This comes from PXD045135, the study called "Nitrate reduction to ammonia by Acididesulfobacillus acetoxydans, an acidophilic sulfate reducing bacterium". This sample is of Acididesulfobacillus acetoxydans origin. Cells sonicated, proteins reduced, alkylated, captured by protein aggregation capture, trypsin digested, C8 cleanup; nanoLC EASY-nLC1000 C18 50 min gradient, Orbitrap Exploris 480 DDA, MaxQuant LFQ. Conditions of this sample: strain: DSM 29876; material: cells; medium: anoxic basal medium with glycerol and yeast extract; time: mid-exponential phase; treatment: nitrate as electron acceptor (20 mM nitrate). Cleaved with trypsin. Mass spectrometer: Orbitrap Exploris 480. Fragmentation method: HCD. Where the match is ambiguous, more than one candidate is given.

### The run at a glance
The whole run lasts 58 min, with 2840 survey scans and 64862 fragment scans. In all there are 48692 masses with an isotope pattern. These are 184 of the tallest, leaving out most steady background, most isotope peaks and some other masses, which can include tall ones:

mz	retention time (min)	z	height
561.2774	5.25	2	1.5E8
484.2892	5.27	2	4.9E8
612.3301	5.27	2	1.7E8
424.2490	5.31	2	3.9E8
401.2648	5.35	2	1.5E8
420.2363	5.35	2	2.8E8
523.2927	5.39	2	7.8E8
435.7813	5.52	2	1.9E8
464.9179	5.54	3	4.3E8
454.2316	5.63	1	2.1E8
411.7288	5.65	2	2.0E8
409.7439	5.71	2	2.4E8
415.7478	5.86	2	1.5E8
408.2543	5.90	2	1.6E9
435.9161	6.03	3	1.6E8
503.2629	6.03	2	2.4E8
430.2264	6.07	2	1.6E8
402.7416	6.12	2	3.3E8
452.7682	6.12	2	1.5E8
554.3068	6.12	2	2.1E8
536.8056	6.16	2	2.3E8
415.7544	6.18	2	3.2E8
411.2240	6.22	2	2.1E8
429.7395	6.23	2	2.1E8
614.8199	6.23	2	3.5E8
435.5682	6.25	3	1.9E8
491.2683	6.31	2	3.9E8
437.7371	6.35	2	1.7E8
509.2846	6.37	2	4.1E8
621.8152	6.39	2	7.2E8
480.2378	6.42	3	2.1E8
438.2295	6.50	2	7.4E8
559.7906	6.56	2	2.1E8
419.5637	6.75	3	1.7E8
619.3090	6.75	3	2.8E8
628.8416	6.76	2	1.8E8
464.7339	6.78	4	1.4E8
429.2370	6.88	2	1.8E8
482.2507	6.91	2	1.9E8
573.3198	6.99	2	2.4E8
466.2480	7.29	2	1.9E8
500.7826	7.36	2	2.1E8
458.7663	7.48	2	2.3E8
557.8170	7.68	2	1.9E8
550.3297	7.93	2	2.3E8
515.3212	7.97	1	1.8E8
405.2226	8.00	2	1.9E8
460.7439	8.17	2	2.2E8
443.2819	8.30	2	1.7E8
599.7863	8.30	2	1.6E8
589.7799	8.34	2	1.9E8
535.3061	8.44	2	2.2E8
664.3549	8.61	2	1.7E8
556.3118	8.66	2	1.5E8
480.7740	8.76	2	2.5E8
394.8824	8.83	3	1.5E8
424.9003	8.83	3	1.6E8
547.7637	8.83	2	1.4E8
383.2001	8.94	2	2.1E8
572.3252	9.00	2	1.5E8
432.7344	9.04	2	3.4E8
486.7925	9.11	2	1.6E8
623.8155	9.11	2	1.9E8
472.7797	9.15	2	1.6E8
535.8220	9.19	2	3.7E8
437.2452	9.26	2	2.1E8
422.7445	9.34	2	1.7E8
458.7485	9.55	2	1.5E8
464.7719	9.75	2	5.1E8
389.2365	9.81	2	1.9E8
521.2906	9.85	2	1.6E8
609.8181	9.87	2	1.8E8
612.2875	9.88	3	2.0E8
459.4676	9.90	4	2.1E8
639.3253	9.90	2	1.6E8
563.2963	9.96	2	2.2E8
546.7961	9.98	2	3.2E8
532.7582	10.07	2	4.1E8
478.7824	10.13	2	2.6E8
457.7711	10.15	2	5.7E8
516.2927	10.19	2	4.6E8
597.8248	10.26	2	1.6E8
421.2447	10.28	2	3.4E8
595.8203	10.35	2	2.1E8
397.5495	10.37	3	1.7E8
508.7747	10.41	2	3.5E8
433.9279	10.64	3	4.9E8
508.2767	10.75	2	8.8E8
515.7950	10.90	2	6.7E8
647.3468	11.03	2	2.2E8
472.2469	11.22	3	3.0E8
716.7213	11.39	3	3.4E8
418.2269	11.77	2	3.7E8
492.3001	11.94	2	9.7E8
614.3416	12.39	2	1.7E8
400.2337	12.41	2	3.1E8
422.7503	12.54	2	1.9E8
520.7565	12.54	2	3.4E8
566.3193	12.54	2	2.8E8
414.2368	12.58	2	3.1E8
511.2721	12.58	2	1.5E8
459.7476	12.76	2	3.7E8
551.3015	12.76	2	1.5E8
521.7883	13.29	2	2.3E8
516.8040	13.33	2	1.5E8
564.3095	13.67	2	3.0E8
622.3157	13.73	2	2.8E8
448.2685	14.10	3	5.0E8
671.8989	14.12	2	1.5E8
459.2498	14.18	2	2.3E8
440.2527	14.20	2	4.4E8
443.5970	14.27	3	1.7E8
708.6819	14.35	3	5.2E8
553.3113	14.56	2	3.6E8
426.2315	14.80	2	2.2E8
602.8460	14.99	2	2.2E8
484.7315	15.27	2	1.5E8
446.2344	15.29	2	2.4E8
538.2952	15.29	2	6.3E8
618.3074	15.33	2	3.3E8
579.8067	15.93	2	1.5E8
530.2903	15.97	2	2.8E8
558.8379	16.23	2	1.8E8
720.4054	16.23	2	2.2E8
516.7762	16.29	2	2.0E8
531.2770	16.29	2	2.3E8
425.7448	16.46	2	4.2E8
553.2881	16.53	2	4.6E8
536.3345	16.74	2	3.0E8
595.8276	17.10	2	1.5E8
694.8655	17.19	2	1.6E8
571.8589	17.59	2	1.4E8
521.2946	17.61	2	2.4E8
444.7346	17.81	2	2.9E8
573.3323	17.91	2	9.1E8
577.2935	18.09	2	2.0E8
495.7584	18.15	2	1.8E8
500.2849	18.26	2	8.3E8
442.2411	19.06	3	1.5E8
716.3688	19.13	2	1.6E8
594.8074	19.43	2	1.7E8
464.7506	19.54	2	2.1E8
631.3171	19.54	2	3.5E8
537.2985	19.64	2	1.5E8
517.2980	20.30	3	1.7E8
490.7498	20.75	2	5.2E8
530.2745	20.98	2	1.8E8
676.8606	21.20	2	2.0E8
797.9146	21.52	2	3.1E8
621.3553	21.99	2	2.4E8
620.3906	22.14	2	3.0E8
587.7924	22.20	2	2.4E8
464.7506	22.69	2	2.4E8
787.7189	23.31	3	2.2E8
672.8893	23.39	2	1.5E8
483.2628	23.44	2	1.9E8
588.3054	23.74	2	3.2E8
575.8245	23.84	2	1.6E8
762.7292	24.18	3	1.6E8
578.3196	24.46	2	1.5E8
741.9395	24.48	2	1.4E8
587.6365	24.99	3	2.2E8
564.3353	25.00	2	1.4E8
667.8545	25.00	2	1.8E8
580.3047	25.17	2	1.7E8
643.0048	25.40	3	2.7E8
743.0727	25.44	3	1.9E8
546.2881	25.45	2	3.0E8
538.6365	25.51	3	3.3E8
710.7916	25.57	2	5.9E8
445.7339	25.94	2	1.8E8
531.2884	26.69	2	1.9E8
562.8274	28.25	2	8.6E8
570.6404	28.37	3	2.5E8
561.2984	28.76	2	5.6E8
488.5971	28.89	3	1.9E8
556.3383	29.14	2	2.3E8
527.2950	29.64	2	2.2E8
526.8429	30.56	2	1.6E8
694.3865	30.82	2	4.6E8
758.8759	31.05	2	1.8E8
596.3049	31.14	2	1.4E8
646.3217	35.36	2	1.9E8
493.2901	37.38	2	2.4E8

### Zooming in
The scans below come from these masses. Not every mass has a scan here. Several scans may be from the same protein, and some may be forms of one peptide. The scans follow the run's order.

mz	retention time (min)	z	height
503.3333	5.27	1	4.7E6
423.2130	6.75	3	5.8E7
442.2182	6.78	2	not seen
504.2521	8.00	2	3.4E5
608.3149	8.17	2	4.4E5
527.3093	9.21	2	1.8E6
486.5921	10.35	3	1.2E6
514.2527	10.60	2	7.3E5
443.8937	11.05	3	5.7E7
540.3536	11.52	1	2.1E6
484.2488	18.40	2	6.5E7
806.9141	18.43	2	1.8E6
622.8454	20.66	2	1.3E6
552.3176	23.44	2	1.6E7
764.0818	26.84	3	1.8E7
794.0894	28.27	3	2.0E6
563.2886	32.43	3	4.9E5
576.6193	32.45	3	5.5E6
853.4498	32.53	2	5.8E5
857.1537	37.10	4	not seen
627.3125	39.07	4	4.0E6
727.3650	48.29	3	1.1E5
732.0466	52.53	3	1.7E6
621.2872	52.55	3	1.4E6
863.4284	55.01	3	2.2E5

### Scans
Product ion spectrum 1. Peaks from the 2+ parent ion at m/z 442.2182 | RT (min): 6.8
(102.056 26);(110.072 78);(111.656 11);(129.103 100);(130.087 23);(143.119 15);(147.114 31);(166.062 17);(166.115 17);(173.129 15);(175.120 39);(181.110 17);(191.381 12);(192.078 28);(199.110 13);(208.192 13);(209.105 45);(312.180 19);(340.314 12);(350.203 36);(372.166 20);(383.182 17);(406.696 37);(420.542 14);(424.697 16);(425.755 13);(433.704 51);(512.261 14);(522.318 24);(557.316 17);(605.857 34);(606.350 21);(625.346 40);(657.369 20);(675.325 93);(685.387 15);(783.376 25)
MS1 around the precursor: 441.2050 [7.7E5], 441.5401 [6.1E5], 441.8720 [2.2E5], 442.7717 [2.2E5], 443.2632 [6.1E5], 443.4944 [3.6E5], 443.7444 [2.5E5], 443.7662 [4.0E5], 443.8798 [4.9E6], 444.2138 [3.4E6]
Rank 1: AHYAEHR (prob. 0.90)
Annotated peaks: 675.33 y5+, 110.07 immonium H, 433.70 precursor-NH3++, 209.11 b2+, 175.12 y1+, 406.70 y6++, 102.06 immonium E, 372.17 b3+, 312.18 y2+, 181.11 a2+, 512.26 y4+

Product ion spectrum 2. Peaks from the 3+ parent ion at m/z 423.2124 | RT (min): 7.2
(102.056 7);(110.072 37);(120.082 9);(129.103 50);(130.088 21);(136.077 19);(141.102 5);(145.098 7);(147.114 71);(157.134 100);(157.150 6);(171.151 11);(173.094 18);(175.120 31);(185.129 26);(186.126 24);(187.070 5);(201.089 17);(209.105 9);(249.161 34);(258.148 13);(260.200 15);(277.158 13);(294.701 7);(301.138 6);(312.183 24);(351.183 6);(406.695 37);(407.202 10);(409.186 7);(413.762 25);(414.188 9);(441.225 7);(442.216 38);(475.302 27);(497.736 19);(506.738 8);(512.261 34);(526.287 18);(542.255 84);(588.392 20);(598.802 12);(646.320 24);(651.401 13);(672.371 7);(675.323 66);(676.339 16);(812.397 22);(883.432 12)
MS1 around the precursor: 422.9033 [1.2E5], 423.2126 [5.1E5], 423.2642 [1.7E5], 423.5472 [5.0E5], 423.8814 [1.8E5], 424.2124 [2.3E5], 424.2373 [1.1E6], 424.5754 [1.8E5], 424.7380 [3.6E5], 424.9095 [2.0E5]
Against scan 1, the neutral mass is about 384.19 Da heavier. The peaks in common include that scan's y1+, y2+, y4+, y5+ and y6++.
Rank 1: ALAEAHYAEHR (prob. 0.99)
Annotated peaks: 157.13 a2+, 542.26 y9++, 675.32 y5+, 442.22 y7++, 406.70 y6++, 110.07 immonium H, 512.26 y4+, 175.12 y1+, 185.13 b2+, 312.18 y2+, 812.40 y6+, 136.08 immonium Y, 497.74 y8-H2O++, 173.09 AE-CO internal, 201.09 AE internal, 598.80 y10++, 883.43 y7+, 209.11 AH internal, 506.74 y8++, 409.19 AEAH internal, 102.06 immonium E, 441.23 y3+

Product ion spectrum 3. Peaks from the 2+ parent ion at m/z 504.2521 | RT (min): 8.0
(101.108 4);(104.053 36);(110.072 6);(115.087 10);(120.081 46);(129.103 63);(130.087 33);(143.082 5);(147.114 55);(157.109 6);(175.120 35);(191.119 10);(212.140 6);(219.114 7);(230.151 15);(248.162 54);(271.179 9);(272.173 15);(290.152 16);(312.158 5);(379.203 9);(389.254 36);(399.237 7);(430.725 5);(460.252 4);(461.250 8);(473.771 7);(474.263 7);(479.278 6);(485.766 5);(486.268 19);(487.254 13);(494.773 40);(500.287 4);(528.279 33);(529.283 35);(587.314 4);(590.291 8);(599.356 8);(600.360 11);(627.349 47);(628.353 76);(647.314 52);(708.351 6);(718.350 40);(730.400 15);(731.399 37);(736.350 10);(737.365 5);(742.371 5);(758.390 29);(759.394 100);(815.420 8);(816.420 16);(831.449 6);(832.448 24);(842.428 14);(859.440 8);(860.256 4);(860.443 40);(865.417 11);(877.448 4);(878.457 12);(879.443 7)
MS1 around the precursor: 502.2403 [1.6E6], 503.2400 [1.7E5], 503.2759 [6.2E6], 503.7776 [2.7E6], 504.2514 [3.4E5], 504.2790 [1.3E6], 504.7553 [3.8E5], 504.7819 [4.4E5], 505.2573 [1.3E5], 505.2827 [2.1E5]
Rank 1: AAFAGESQAR (prob. 0.99)
Annotated peaks: 647.31 y6+, 120.08 immonium F, 718.35 y7+, 175.12 y1+, 290.15 b3+, 865.42 y8+, 115.09 a2+, 590.29 y5+, 461.25 y4+, 157.11 y1-H2O+, 143.08 b2+

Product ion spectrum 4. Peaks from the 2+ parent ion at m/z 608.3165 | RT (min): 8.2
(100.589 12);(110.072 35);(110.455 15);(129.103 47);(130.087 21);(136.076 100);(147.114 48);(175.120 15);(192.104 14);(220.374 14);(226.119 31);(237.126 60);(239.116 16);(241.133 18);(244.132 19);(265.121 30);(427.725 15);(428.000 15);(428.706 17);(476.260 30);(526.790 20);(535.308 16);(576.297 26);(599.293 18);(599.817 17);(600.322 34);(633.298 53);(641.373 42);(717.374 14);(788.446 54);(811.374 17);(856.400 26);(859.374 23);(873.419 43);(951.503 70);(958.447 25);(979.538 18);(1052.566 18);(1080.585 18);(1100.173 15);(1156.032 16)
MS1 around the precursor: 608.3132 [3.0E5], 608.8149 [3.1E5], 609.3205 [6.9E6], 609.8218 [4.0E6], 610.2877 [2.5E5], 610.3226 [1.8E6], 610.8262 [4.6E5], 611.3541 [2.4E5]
Rank 1: YTYFASHAKK (prob. 0.99)
Annotated peaks: 136.08 immonium Y, 951.50 y8+, 237.13 a2+, 788.45 y7+, 147.11 y1+, 129.10 y1-H2O+, 641.37 y6+, 110.07 immonium H, 265.12 b2+, 476.26 y8++, 130.09 y1-NH3+, 526.79 y9++, 1052.57 y9+

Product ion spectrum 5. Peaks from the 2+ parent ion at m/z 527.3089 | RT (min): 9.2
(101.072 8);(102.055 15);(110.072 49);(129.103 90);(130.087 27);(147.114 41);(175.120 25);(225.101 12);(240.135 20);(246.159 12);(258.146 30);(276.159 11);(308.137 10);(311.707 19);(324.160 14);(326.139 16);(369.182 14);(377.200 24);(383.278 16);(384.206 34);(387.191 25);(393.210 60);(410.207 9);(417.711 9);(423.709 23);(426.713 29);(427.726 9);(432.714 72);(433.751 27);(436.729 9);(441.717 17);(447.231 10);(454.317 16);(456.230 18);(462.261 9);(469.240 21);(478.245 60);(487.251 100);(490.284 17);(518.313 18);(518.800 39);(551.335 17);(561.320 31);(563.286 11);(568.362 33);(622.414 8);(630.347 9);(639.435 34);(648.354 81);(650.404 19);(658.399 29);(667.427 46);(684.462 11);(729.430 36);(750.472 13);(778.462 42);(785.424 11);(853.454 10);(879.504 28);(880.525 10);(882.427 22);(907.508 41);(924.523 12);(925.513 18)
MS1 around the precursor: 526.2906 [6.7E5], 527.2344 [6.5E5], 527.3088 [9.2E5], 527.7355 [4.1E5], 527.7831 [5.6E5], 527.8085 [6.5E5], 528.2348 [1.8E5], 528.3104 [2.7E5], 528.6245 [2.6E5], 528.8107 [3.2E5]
Rank 1: RLLANVQ(-nh3)EK (prob. 0.75)
Annotated peaks: 129.10 y1-H2O+, 667.43 b6+, 778.46 b7+, 907.51 b8+, 147.11 y1+, 518.80 precursor-NH3++, 384.21 y7-NH3++, 639.44 a6+, 568.36 b5+, 258.15 y2-H2O+, 879.50 y8-H2O+, 130.09 y1-NH3+, 387.19 y3+, 650.40 b6-NH3+, 551.34 b5-NH3+, 454.32 b4+, 383.28 b3+, 102.06 immonium E, 369.18 y3-H2O+, 750.47 a7+, 276.16 y2+

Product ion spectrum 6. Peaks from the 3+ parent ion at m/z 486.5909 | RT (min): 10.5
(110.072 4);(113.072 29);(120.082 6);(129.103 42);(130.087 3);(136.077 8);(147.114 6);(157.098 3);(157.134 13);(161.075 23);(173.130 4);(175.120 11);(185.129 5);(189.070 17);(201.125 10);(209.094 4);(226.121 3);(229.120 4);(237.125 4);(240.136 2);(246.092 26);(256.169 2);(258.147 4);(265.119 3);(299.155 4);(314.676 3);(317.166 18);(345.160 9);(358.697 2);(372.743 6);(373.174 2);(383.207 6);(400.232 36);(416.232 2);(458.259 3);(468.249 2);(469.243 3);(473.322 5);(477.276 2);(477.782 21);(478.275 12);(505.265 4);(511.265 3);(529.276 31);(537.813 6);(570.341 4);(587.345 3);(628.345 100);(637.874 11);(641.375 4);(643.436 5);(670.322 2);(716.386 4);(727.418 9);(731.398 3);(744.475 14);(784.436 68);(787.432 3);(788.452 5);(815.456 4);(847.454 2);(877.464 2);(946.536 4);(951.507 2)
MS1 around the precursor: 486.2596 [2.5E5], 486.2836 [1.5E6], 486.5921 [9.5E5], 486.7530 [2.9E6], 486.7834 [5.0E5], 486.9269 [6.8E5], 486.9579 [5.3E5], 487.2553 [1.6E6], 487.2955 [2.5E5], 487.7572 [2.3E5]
Relative to scan 4, this peptide measures about 242.13 Da heavier. The peaks in common include scan 4's y1+, y6+, y7+ and y8+.
Rank 1: NKYTYFASHAKK (prob. 0.90)
Annotated peaks: 129.10 y1-H2O+, 113.07 b2-H2O++, 136.08 immonium Y, 120.08 immonium F, 147.11 y1+, 788.45 y7+, 641.38 y6+, 110.07 immonium H, 570.34 y5+, 226.12 b2-NH3+, 130.09 y1-NH3+, 951.51 y8+, 670.32 b5+
Probably co-isolated: GMGVVEPQR, 2+, precursor 486.75. Ions: 175.12 y1+, 189.07 b2+, 246.09 b3+, 345.16 b4+, 400.23 y3+, 529.28 y4+, 628.35 y5+, 727.42 y6+, 784.44 y7+

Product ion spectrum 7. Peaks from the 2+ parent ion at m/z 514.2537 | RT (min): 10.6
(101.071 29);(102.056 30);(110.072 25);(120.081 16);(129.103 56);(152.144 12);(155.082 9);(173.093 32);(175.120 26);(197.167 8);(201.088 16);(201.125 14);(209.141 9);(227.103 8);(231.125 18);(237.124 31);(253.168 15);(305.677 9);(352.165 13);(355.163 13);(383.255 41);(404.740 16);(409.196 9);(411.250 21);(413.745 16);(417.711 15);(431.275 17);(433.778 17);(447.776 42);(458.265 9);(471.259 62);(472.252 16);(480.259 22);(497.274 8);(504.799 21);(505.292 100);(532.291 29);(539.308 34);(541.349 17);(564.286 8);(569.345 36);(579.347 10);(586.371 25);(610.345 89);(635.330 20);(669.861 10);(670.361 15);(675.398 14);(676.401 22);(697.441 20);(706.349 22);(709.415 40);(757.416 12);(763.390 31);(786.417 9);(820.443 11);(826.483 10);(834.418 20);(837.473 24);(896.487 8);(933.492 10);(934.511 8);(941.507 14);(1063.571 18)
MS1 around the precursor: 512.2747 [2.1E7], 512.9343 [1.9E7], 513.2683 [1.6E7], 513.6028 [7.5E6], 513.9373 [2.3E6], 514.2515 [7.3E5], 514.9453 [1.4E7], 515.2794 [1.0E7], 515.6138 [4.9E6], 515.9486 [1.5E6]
Rank 1: TYQANQFR (prob. 0.90)
Annotated peaks: 237.12 a2+, 763.39 y6+, 101.07 immonium Q, 175.12 y1+, 635.33 y5+, 120.08 immonium F, 564.29 y4+
Probably co-isolated: KHVDPEQVAQHVR, 3+, precursor 514.95. Ions: 480.26 b4+, 539.31 y4+, 610.35 y5+, 706.35 b6+, 709.42 y6+, 837.47 y7+, 1063.57 y9+

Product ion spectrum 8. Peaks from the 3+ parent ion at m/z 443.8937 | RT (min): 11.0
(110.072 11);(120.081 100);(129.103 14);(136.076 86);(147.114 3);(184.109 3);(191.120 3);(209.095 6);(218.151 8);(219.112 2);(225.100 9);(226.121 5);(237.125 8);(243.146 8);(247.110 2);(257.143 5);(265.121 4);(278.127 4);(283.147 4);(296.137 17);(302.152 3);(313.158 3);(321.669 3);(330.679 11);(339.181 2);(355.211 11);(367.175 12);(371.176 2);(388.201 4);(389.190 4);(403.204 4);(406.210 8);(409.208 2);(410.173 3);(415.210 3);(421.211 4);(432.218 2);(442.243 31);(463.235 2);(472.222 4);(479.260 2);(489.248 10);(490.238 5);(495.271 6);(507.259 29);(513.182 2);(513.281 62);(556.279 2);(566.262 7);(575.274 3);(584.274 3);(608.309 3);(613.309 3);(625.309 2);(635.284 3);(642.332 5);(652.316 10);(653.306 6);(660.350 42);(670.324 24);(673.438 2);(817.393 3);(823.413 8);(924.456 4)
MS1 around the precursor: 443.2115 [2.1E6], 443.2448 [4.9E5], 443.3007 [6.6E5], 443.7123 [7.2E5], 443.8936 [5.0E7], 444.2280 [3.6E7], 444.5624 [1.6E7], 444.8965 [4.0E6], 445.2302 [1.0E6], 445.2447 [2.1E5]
Against scan 6, this peptide measures about 128.09 Da lighter. Shared peaks include that scan's b5+ and y1+. Moved by the same mass: that scan's y5+ to 442.24 (y4+ here), y6+ to 513.28 (y5+ here), y7+ to 660.35 (y6+ here), y8+ to 823.41 (y7+ here).
Rank 1: NKYTYFASHAK (prob. 0.99)
Annotated peaks: 120.08 immonium F, 136.08 immonium Y, 513.28 y5+, 660.35 y6+, 442.24 y4+, 507.26 b4+, 670.32 b5+, 296.14 ASH internal, 129.10 y1-H2O+, 367.18 ASHA internal, 330.68 y6++, 355.21 y3+, 110.07 immonium H, 652.32 b5-H2O+, 489.25 b4-H2O+, 225.10 SH internal, 406.21 b3+, 823.41 y7+, 243.15 b2+, 218.15 y2+, 237.13 YT-CO internal, 495.27 y5-H2O+, 226.12 b2-NH3+, 642.33 a5+, 257.14 y5++, 924.46 y8+, 265.12 YT internal, 278.13 ASH-H2O internal, 388.20 b3-H2O+, 403.20 y7-H2O++, 147.11 y1+, 191.12 FA-CO internal, 817.39 b6+, 608.31 y10++, 479.26 a4+, 219.11 FA internal, 247.11 YT-H2O internal, 556.28 KYTY internal

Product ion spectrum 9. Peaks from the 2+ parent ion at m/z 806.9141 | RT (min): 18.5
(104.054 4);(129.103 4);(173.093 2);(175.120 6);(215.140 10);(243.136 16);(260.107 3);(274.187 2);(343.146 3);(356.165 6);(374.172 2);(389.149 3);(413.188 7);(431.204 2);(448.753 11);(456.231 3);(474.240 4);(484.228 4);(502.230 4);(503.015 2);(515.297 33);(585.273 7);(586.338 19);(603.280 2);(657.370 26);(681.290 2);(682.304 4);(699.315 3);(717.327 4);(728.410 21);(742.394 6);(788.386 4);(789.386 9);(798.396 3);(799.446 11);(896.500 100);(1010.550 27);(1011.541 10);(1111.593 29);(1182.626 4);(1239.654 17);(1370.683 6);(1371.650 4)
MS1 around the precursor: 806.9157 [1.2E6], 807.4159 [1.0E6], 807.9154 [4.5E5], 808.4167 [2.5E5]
Rank 1: ELMGATNPAAAAPGSVR (prob. 0.99)
Annotated peaks: 896.50 y10+, 515.30 y5+, 1111.59 y12+, 1010.55 y11+, 657.37 y7+, 728.41 y8+, 586.34 y6+, 1239.65 y14+, 243.14 b2+, 799.45 y9+, 448.75 y10++, 215.14 a2+, 413.19 b4-H2O+, 585.27 b6-H2O+, 175.12 y1+, 742.39 y16++, 356.17 b3-H2O+, 1370.68 y15+, 104.05 immonium M, 484.23 b5-H2O+, 1182.63 y13+, 502.23 b5+, 474.24 a5+, 717.33 b7+, 699.32 b7-H2O+, 798.40 precursor-NH3++, 260.11 MGA internal, 603.28 b6+, 431.20 b4+, 274.19 y2+, 374.17 b3+, 173.09 AT internal

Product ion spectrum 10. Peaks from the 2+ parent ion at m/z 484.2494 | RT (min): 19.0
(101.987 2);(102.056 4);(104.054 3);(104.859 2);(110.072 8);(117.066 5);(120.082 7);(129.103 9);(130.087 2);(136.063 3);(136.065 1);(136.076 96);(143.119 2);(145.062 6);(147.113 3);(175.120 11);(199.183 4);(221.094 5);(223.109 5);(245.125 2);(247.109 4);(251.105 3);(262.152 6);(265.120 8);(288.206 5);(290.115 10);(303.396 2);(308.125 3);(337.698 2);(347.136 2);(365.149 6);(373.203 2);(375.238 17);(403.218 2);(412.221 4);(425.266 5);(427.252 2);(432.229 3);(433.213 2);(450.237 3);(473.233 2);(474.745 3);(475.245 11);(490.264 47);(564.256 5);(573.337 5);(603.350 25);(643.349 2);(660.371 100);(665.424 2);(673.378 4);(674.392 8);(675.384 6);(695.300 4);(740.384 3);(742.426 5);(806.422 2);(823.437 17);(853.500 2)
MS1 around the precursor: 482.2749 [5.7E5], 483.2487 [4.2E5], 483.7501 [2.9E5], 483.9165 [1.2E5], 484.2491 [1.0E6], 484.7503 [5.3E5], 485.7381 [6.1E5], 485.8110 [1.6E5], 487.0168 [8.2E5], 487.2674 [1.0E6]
Rank 1: GSYGIDISR (prob. 0.99)
Annotated peaks: 660.37 y6+, 136.08 immonium Y, 490.26 y4+, 603.35 y5+, 375.24 y3+, 823.44 y7+, 175.12 y1+, 475.25 precursor-H2O++, 290.12 b3-H2O+, 365.15 b4+, 145.06 b2+, 262.15 y2+, 221.09 YG internal, 223.11 SY-CO internal, 117.07 a2+, 412.22 y7++, 251.11 SY internal, 308.13 b3+, 643.35 y6-NH3+, 347.14 b4-H2O+, 245.13 y2-NH3+, 473.23 y4-NH3+, 403.22 y7-H2O++

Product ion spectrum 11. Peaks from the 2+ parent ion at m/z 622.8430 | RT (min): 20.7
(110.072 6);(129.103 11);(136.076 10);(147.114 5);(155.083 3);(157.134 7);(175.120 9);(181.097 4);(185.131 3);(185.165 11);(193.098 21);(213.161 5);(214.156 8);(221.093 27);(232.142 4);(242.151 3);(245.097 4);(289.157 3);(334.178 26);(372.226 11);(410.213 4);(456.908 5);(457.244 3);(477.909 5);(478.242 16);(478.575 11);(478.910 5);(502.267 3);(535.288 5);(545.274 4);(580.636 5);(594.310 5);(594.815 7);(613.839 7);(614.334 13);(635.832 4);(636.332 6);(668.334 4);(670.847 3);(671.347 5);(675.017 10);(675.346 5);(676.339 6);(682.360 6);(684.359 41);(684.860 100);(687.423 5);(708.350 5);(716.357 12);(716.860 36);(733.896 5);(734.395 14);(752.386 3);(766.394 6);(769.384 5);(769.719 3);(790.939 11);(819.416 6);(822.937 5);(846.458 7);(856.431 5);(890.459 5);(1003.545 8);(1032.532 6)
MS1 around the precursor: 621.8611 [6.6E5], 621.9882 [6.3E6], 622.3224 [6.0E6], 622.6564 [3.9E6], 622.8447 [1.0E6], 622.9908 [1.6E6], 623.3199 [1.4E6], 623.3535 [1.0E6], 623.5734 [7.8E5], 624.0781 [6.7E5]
Rank 1: QILAHFYPGAK (prob. 0.90)
Annotated peaks: 614.33 precursor-NH3++, 372.23 y4+, 129.10 y1-H2O+, 136.08 immonium Y, 1003.55 y9+, 214.16 a2+, 613.84 precursor-H2O++, 682.36 y6+, 819.42 y7+, 110.07 immonium H, 535.29 y5+, 856.43 b7-NH3+, 890.46 y8+, 147.11 y1+, 410.21 y7++, 242.15 b2+, 502.27 y9++

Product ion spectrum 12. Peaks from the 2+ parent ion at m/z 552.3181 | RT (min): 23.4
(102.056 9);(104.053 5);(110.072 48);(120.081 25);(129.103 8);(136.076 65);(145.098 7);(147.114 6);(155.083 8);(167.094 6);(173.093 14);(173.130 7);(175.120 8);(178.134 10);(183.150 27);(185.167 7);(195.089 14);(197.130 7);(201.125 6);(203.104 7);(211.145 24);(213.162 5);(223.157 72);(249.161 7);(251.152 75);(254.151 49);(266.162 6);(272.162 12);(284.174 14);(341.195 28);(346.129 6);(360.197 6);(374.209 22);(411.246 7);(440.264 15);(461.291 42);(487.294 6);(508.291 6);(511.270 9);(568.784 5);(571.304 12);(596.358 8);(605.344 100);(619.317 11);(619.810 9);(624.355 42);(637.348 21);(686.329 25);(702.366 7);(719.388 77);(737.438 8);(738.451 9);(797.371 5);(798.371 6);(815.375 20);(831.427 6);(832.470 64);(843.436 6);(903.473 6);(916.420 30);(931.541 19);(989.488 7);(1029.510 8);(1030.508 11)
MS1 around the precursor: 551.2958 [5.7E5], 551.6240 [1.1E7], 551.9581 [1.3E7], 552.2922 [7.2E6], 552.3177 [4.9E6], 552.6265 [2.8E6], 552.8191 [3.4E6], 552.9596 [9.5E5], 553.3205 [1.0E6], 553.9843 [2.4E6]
Rank 1: ATVLNPVFSR (prob. 0.99)
Annotated peaks: 605.34 y5+, 719.39 y6+, 832.47 y7+, 254.15 b3-H2O+, 120.08 immonium F, 931.54 y8+, 173.09 b2+, 272.16 b3+, 175.12 y1+, 155.08 b2-H2O+, 145.10 a2+, 702.37 y6-NH3+, 360.20 y6++, 508.29 y4+

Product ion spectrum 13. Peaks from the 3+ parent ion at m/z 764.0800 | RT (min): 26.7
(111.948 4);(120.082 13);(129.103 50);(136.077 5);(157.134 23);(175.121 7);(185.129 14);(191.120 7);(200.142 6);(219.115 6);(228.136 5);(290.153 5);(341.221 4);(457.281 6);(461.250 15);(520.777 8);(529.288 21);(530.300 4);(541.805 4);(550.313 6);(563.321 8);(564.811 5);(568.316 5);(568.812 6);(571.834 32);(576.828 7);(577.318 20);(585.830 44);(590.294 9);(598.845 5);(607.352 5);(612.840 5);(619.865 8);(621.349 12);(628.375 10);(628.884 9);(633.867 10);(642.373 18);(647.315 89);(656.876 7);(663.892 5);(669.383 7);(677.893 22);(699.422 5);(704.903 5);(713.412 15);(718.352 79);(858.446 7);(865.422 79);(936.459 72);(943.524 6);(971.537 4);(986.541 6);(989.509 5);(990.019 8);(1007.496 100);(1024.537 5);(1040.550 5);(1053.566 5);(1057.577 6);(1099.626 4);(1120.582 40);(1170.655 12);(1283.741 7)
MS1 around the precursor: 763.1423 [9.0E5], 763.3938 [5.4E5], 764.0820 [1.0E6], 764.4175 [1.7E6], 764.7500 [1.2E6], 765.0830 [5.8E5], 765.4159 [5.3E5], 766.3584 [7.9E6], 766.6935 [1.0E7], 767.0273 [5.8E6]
Compared with scan 3, this peptide measures about 1282.73 Da heavier. The peaks in common include that scan's y1+, y4+, y5+, y6+, y7+ and y8+.
Rank 1: ALKGSKTEQNLLAAFAGESQAR (prob. 0.99)
Annotated peaks: 1007.50 y10+, 647.32 y6+, 718.35 y7+, 865.42 y8+, 936.46 y9+, 585.83 b11++, 1120.58 y11+, 157.13 a2+, 677.89 b13++, 529.29 b10++, 577.32 b11-NH3++, 642.37 b12++, 461.25 y4+, 713.41 b14++, 185.13 b2+, 120.08 immonium F, 1170.66 b11+, 633.87 b12-NH3++, 590.29 y5+, 520.78 b10-NH3++, 990.02 y19++ isotope, 175.12 y1+, 669.38 b13-NH3++, 191.12 AF-CO internal, 1283.74 b12+, 576.83 b11-H2O++, 200.14 NL-CO internal, 1057.58 b10+, 457.28 b5+, 943.52 b9+, 219.12 AF internal, 1053.57 y20++, 290.15 AAF internal, 989.51 y19++, 704.90 b14-NH3++, 228.14 NL internal, 1040.55 b10-NH3+, 341.22 NLL internal

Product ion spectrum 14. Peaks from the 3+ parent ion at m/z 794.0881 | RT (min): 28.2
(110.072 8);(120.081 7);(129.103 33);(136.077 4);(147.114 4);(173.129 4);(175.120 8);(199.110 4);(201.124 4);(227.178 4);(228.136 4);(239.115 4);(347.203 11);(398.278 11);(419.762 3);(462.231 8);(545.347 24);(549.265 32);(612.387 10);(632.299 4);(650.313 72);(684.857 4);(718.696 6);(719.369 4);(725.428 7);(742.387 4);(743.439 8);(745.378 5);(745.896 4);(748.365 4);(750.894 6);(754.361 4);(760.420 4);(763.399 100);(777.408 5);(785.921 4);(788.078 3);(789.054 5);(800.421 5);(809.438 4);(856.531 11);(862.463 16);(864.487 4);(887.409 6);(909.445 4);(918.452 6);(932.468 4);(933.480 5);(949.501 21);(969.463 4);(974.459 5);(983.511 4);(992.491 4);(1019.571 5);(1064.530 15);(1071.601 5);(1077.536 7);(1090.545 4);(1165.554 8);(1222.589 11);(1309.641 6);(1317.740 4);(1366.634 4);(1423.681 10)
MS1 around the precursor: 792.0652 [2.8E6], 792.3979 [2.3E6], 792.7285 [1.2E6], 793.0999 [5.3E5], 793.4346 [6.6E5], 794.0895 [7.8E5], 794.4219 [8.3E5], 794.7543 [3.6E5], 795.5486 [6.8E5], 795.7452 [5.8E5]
Rank 1: GLKVFPTLTGGSGTDSVLTSDTAR (prob. 0.99)
Annotated peaks: 763.40 y7+, 650.31 y6+, 549.27 y5+, 545.35 b5+, 949.50 y9+, 862.46 y8+, 1064.53 y10+, 347.20 y3+, 1222.59 y12+, 398.28 b4+, 856.53 b8+, 1423.68 y15+, 175.12 y1+, 743.44 b7+, 1165.55 y11+, 462.23 y4+, 120.08 immonium F, 725.43 b7-H2O+, 918.45 y19++, 1309.64 y13+, 750.89 b16-H2O++, 745.38 y7-H2O+, 1071.60 b11+, 800.42 b17-H2O++, 909.45 y19-H2O++, 199.11 PT internal, 632.30 y6-H2O+, 754.36 y16-NH3++, 809.44 b17++, 932.47 y9-NH3+, 1366.63 y14+, 419.76 b8-H2O++, 788.08 precursor-H2O+++

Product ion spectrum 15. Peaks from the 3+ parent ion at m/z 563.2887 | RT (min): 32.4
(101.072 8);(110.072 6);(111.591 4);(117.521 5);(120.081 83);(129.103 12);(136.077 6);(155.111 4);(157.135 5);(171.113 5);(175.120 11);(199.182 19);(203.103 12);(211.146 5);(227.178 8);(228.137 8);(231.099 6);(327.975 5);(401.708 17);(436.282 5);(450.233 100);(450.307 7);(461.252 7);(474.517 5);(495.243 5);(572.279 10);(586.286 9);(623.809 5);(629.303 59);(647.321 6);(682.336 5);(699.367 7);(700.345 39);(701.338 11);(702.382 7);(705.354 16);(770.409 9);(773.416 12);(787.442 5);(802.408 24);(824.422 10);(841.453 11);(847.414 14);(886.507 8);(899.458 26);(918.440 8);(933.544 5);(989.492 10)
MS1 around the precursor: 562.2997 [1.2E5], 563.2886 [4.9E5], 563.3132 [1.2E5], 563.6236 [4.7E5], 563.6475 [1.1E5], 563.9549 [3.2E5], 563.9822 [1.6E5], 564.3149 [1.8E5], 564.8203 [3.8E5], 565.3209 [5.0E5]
Rank 1: TEQNLLAAFAGE(-h2o)SQAR (prob. 0.80); TEQNLLAAFAGES(-h2o)QAR (prob. 0.05)
Annotated peaks (best match): 120.08 immonium F, 629.30 y6+, 700.35 y7+, 199.18 LL-CO internal, 847.41 y8+, 203.10 a2+, 175.12 y1+, 841.45 b8+, 572.28 y5+, 989.49 y10+, 824.42 b8-NH3+, 586.29 b5+, 770.41 b7+, 228.14 NL internal, 227.18 LL internal, 101.07 immonium Q, 918.44 y9+, 461.25 y4+, 699.37 b6+, 231.10 b2+, 682.34 b6-NH3+, 495.24 y10++

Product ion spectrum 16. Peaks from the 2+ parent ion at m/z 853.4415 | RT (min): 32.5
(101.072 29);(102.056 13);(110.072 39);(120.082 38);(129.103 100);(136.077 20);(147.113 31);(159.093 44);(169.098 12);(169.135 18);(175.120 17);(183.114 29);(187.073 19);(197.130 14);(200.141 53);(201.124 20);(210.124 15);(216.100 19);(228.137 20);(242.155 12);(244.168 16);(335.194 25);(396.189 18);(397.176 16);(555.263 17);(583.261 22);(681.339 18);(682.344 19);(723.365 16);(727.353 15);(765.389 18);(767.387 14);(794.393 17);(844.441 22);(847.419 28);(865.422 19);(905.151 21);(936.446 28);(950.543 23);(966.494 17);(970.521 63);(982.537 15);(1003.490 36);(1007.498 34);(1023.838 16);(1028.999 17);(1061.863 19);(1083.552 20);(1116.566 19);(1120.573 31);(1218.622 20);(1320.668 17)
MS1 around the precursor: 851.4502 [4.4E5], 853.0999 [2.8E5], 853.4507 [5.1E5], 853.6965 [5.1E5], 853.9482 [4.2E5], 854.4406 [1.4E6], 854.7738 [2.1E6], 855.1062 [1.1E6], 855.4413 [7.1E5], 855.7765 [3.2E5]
Compared with scan 13, this peptide measures about 584.35 Da lighter. The peaks in common include scan 13's y1+, y8+, y9+, y10+ and y11+.
Rank 1: TEQNLLAAFAGESQAR (prob. 0.90)
Annotated peaks: 120.08 immonium F, 1007.50 y10+, 1120.57 y11+, 101.07 immonium Q, 847.42 y8-H2O+, 936.45 y9+, 682.34 b6-NH3+, 1116.57 b11+, 865.42 y8+, 175.12 y1+, 794.39 y15-NH3++, 102.06 immonium E

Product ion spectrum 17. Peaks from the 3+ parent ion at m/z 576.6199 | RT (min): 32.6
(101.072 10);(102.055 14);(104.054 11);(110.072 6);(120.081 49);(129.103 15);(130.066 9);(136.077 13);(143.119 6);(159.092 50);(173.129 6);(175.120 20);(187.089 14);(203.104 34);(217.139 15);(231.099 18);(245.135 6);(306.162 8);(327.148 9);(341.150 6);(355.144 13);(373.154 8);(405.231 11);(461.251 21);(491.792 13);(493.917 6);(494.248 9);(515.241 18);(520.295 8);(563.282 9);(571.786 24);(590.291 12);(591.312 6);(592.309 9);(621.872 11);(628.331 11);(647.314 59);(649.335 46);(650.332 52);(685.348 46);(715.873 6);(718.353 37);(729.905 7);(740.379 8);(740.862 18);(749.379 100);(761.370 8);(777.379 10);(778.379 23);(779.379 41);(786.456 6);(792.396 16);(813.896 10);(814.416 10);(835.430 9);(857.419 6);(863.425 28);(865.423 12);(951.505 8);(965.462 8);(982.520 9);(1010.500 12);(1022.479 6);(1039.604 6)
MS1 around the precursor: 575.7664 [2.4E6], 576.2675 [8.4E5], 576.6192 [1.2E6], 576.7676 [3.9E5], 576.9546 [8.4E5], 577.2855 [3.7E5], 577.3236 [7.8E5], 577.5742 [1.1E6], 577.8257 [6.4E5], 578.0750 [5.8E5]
Rank 1: unassigned

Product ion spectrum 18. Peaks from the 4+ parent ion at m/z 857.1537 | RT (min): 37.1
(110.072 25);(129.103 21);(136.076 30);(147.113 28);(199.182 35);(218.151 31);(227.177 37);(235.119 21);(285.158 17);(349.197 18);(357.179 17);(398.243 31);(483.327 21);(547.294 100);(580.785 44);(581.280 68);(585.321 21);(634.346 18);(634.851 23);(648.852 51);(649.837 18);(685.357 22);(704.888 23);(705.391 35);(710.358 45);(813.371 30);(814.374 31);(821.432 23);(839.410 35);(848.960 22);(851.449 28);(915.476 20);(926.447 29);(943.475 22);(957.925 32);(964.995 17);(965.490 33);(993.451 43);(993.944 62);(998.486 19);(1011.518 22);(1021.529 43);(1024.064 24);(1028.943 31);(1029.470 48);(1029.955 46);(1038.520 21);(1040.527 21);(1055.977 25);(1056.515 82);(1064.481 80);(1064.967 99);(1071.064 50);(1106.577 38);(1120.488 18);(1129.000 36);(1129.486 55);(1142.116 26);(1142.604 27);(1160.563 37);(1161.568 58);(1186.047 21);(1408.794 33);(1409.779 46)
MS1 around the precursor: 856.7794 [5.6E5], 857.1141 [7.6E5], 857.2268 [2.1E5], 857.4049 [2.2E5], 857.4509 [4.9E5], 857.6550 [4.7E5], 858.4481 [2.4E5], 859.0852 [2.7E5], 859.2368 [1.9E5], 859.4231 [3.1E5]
Rank 1: LLNGIGDTASNLEAAAGGEHYEWTNMYPTMAK (prob. 0.90)
Annotated peaks: 547.29 y5+, 1064.48 y19++, 993.94 y17++ isotope, 710.36 y6+, 993.45 y17++, 227.18 b2+, 1129.00 y20++, 199.18 a2+, 957.93 y16++, 398.24 b4+, 1028.94 y18++, 218.15 y2+, 136.08 immonium Y, 147.11 y1+, 1055.98 y19-NH3++, 110.07 immonium H, 1038.52 b11-H2O+, 129.10 y1-H2O+, 349.20 y3+, 1120.49 y20-NH3++, 285.16 LNG internal, 357.18 NLE internal

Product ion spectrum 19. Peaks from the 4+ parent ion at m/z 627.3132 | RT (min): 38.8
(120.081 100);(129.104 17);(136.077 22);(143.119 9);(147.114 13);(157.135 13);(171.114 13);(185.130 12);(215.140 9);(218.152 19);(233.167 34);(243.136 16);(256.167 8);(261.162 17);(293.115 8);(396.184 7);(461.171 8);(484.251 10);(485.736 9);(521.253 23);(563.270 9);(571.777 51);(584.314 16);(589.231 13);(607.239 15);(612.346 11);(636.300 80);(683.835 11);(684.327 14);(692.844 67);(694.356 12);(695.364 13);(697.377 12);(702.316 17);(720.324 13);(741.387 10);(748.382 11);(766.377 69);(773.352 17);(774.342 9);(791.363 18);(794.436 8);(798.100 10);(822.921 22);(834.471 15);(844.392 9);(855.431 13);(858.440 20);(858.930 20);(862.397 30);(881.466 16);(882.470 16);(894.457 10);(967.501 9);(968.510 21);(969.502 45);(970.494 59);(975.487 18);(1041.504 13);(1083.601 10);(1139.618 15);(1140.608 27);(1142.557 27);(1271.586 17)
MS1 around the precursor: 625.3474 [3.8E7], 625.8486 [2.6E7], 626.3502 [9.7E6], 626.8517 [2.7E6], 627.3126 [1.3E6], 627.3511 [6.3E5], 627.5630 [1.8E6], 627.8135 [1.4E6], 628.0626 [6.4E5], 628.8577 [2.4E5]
Rank 1: EGYEQLAALFLETADNEKEHAK (prob. 0.99)
Annotated peaks: 120.08 immonium F, 636.30 y11++, 766.38 y13++, 692.84 y12++, 571.78 y10++, 233.17 LF-CO internal, 862.40 b8+, 1142.56 y10+, 521.25 y9++, 136.08 immonium Y, 822.92 y14++, 858.44 y15++, 218.15 y2+, 791.36 b7+, 975.49 b9+, 773.35 b7-H2O+, 702.32 b6-H2O+, 261.16 LF internal, 1271.59 y11+, 129.10 y1-H2O+, 243.14 LE internal, 607.24 b5+, 684.33 y12-NH3++, 855.43 y7+, 147.11 y1+, 589.23 b5-H2O+, 1041.50 y9+, 157.14 LA-CO internal, 720.32 b6+, 185.13 LA internal, 683.84 y12-H2O++, 612.35 y5+, 741.39 y6+, 484.25 y4+, 844.39 b8-H2O+, 215.14 LE-CO internal, 485.74 y8++, 774.34 b7-NH3+, 563.27 y10-NH3++, 293.12 YE internal, 256.17 LAA internal, 461.17 b4-H2O+

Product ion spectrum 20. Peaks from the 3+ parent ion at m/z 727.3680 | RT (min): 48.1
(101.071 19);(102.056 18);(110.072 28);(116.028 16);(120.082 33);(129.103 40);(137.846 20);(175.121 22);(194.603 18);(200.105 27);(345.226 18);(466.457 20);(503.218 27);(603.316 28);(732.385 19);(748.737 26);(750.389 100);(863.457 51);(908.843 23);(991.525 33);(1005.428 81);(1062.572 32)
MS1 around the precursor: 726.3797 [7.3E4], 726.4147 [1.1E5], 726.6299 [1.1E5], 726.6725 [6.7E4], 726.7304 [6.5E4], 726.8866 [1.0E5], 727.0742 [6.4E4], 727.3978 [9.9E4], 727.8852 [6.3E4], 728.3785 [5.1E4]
Rank 1: EARAEGFEDIAQLFEEVAR (prob. 0.90)
Annotated peaks: 750.39 y6+, 1005.43 b9+, 863.46 y7+, 991.53 y8+, 120.08 immonium F, 1062.57 y9+, 603.32 y5+, 200.11 AQ internal, 503.22 b9++, 175.12 y1+, 101.07 immonium Q, 102.06 a1+, 345.23 y3+

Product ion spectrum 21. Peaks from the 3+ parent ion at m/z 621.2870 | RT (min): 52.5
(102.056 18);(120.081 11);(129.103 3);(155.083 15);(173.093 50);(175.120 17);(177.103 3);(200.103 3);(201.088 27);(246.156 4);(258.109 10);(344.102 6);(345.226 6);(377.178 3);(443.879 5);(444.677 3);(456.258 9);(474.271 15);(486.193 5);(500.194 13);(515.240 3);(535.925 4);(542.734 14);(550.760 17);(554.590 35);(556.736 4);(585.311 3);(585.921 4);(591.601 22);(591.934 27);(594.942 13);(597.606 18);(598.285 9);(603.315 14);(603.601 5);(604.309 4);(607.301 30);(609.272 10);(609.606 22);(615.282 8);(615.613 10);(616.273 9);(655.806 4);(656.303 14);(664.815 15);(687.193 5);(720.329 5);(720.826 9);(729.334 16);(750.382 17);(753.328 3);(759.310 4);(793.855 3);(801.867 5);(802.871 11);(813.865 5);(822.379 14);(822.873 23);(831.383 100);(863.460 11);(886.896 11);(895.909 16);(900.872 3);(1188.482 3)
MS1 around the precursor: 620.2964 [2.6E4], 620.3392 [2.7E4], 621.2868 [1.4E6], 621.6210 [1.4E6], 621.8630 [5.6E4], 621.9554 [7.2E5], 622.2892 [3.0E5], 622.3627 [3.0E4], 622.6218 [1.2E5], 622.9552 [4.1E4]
Rank 1: unassigned

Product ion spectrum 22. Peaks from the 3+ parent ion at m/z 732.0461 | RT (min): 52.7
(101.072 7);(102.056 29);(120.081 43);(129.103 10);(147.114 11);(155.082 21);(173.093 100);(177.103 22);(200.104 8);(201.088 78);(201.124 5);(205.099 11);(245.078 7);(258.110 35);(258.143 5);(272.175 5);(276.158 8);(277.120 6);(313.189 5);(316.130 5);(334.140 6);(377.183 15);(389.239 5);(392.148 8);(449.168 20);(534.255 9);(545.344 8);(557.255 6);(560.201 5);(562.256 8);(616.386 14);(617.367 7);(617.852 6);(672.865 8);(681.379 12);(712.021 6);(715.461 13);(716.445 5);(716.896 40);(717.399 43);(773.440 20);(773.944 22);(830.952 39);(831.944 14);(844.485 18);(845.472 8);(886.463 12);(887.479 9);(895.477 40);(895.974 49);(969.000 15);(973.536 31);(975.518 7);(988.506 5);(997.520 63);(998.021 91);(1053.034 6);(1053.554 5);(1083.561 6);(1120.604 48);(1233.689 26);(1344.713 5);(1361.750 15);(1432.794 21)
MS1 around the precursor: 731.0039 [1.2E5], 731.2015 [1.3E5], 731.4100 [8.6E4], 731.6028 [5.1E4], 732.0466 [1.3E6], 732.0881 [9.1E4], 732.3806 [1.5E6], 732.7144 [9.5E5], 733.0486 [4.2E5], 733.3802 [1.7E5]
Rank 1: AEGFEDIAQLFEEVARIEK (prob. 0.99)
Annotated peaks: 173.09 a2+, 998.02 y17++ isotope, 201.09 b2+, 997.52 y17++, 895.97 y15++ isotope, 1120.60 y9+, 717.40 y12++ isotope, 120.08 immonium F, 716.90 y12++, 895.48 y15++, 830.95 y14++, 258.11 b3+, 973.54 y8+, 102.06 immonium E, 1233.69 y10+, 773.94 y13++ isotope, 177.10 GF-CO internal, 1432.79 y12+, 773.44 y13++, 449.17 GFED internal, 844.49 y7+, 1361.75 y11+, 969.00 y16++, 616.39 y5+, 886.46 y15-H2O++, 681.38 y11++, 205.10 GF internal, 147.11 y1+, 129.10 y1-H2O+, 276.16 y2+, 672.87 y11-NH3++, 545.34 y4+, 392.15 FED internal, 200.10 AQ internal, 245.08 ED internal, 101.07 immonium Q, 334.14 EGF internal, 277.12 FE internal, 1053.03 y18-H2O++, 988.51 y17-H2O++, 1344.71 y11-NH3+, 389.24 y3+, 313.19 IAQ internal, 258.14 y2-H2O+, 316.13 EGF-H2O internal

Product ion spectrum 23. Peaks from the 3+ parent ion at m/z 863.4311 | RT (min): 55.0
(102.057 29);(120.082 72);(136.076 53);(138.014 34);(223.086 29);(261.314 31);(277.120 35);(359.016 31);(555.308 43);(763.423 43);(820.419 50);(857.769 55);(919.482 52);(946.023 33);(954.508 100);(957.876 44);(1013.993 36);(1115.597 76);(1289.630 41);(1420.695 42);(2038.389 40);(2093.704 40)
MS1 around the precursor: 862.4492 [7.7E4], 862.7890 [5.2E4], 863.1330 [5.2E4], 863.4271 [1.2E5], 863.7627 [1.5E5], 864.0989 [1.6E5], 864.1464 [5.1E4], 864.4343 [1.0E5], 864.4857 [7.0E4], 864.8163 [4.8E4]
Rank 1: GFFEPTVNYIMSSPVVAMVWEGK (prob. 0.60)
Annotated peaks: 1115.60 y10+, 120.08 immonium F, 136.08 immonium Y, 919.48 y8+, 1420.70 y13+, 1289.63 y12+

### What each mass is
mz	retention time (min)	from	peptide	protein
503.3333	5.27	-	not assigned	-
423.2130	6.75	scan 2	ALAEAHYAEHR	ndk
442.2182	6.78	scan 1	AHYAEHR	ndk
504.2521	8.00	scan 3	AAFAGESQAR	Ferritin- like diiron domain protein (A0A8S0WWG6)
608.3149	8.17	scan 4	YTYFASHAKK	Ferritin- like diiron domain protein (A0A8S0WWG6)
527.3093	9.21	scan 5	RLLANVQ(-nh3)EK (uncertain)	Ferritin- like diiron domain protein (A0A8S0WWG6), if the peptide is right
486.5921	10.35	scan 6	NKYTYFASHAKK	Ferritin- like diiron domain protein (A0A8S0WWG6)
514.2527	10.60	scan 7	TYQANQFR	Stage II sporulation protein D (A0A8S0WDZ9)
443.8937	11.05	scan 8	NKYTYFASHAK	Ferritin- like diiron domain protein (A0A8S0WWG6)
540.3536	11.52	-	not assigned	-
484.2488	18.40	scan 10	GSYGIDISR	ndk
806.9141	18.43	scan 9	ELMGATNPAAAAPGSVR	ndk
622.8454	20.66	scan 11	QILAHFYPGAK	Stage II sporulation protein D (A0A8S0WDZ9)
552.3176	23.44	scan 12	ATVLNPVFSR	Glycoside hydrolase superfamily (A0A8S0W691)
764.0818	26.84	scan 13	ALKGSKTEQNLLAAFAGESQAR	Ferritin- like diiron domain protein (A0A8S0WWG6)
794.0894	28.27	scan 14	GLKVFPTLTGGSGTDSVLTSDTAR	Glycoside hydrolase superfamily (A0A8S0W691)
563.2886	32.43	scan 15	TEQNLLAAFAGE(-h2o)SQAR (site uncertain)	Ferritin- like diiron domain protein (A0A8S0WWG6)
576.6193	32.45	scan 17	not assigned	-
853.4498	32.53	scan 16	TEQNLLAAFAGESQAR	Ferritin- like diiron domain protein (A0A8S0WWG6)
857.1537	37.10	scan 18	LLNGIGDTASNLEAAAGGEHYEWTNMYPTMAK	Ferritin- like diiron domain protein (A0A8S0WWG6)
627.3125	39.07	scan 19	EGYEQLAALFLETADNEKEHAK	Ferritin- like diiron domain protein (A0A8S0WWG6)
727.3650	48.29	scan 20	EARAEGFEDIAQLFEEVAR	Ferritin- like diiron domain protein (A0A8S0WWG6)
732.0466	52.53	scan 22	AEGFEDIAQLFEEVARIEK	Ferritin- like diiron domain protein (A0A8S0WWG6)
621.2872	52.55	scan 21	not assigned	-
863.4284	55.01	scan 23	GFFEPTVNYIMSSPVVAMVWEGK (uncertain)	ndk, if the peptide is right

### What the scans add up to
- Scans 1, 2, 9 and 10: 4 peptides of Nucleoside diphosphate kinase (ndk, A0A8S0X3A2). These scans cover residues 43-53 and 86-111 of its 149 residues. Scan 23 may belong here too.
- Scans 3, 4, 6, 8, 13, 15, 16, 18, 19, 20 and 22: 10 peptides of Ferritin- like diiron domain protein (DEACI_0923, A0A8S0WWG6). These scans cover residues 2-57 and 62-115 of its 177 residues. Scan 5 may belong here too.
- Scans 7 and 11: 2 peptides of Stage II sporulation protein D (DEACI_0349, A0A8S0WDZ9). These scans cover residues 239-246 and 295-305 of its 320 residues.
- Scans 12 and 14: 2 peptides of Glycoside hydrolase superfamily (DEACI_0245, A0A8S0W691). These scans cover residues 49-58 and 433-456 of its 702 residues.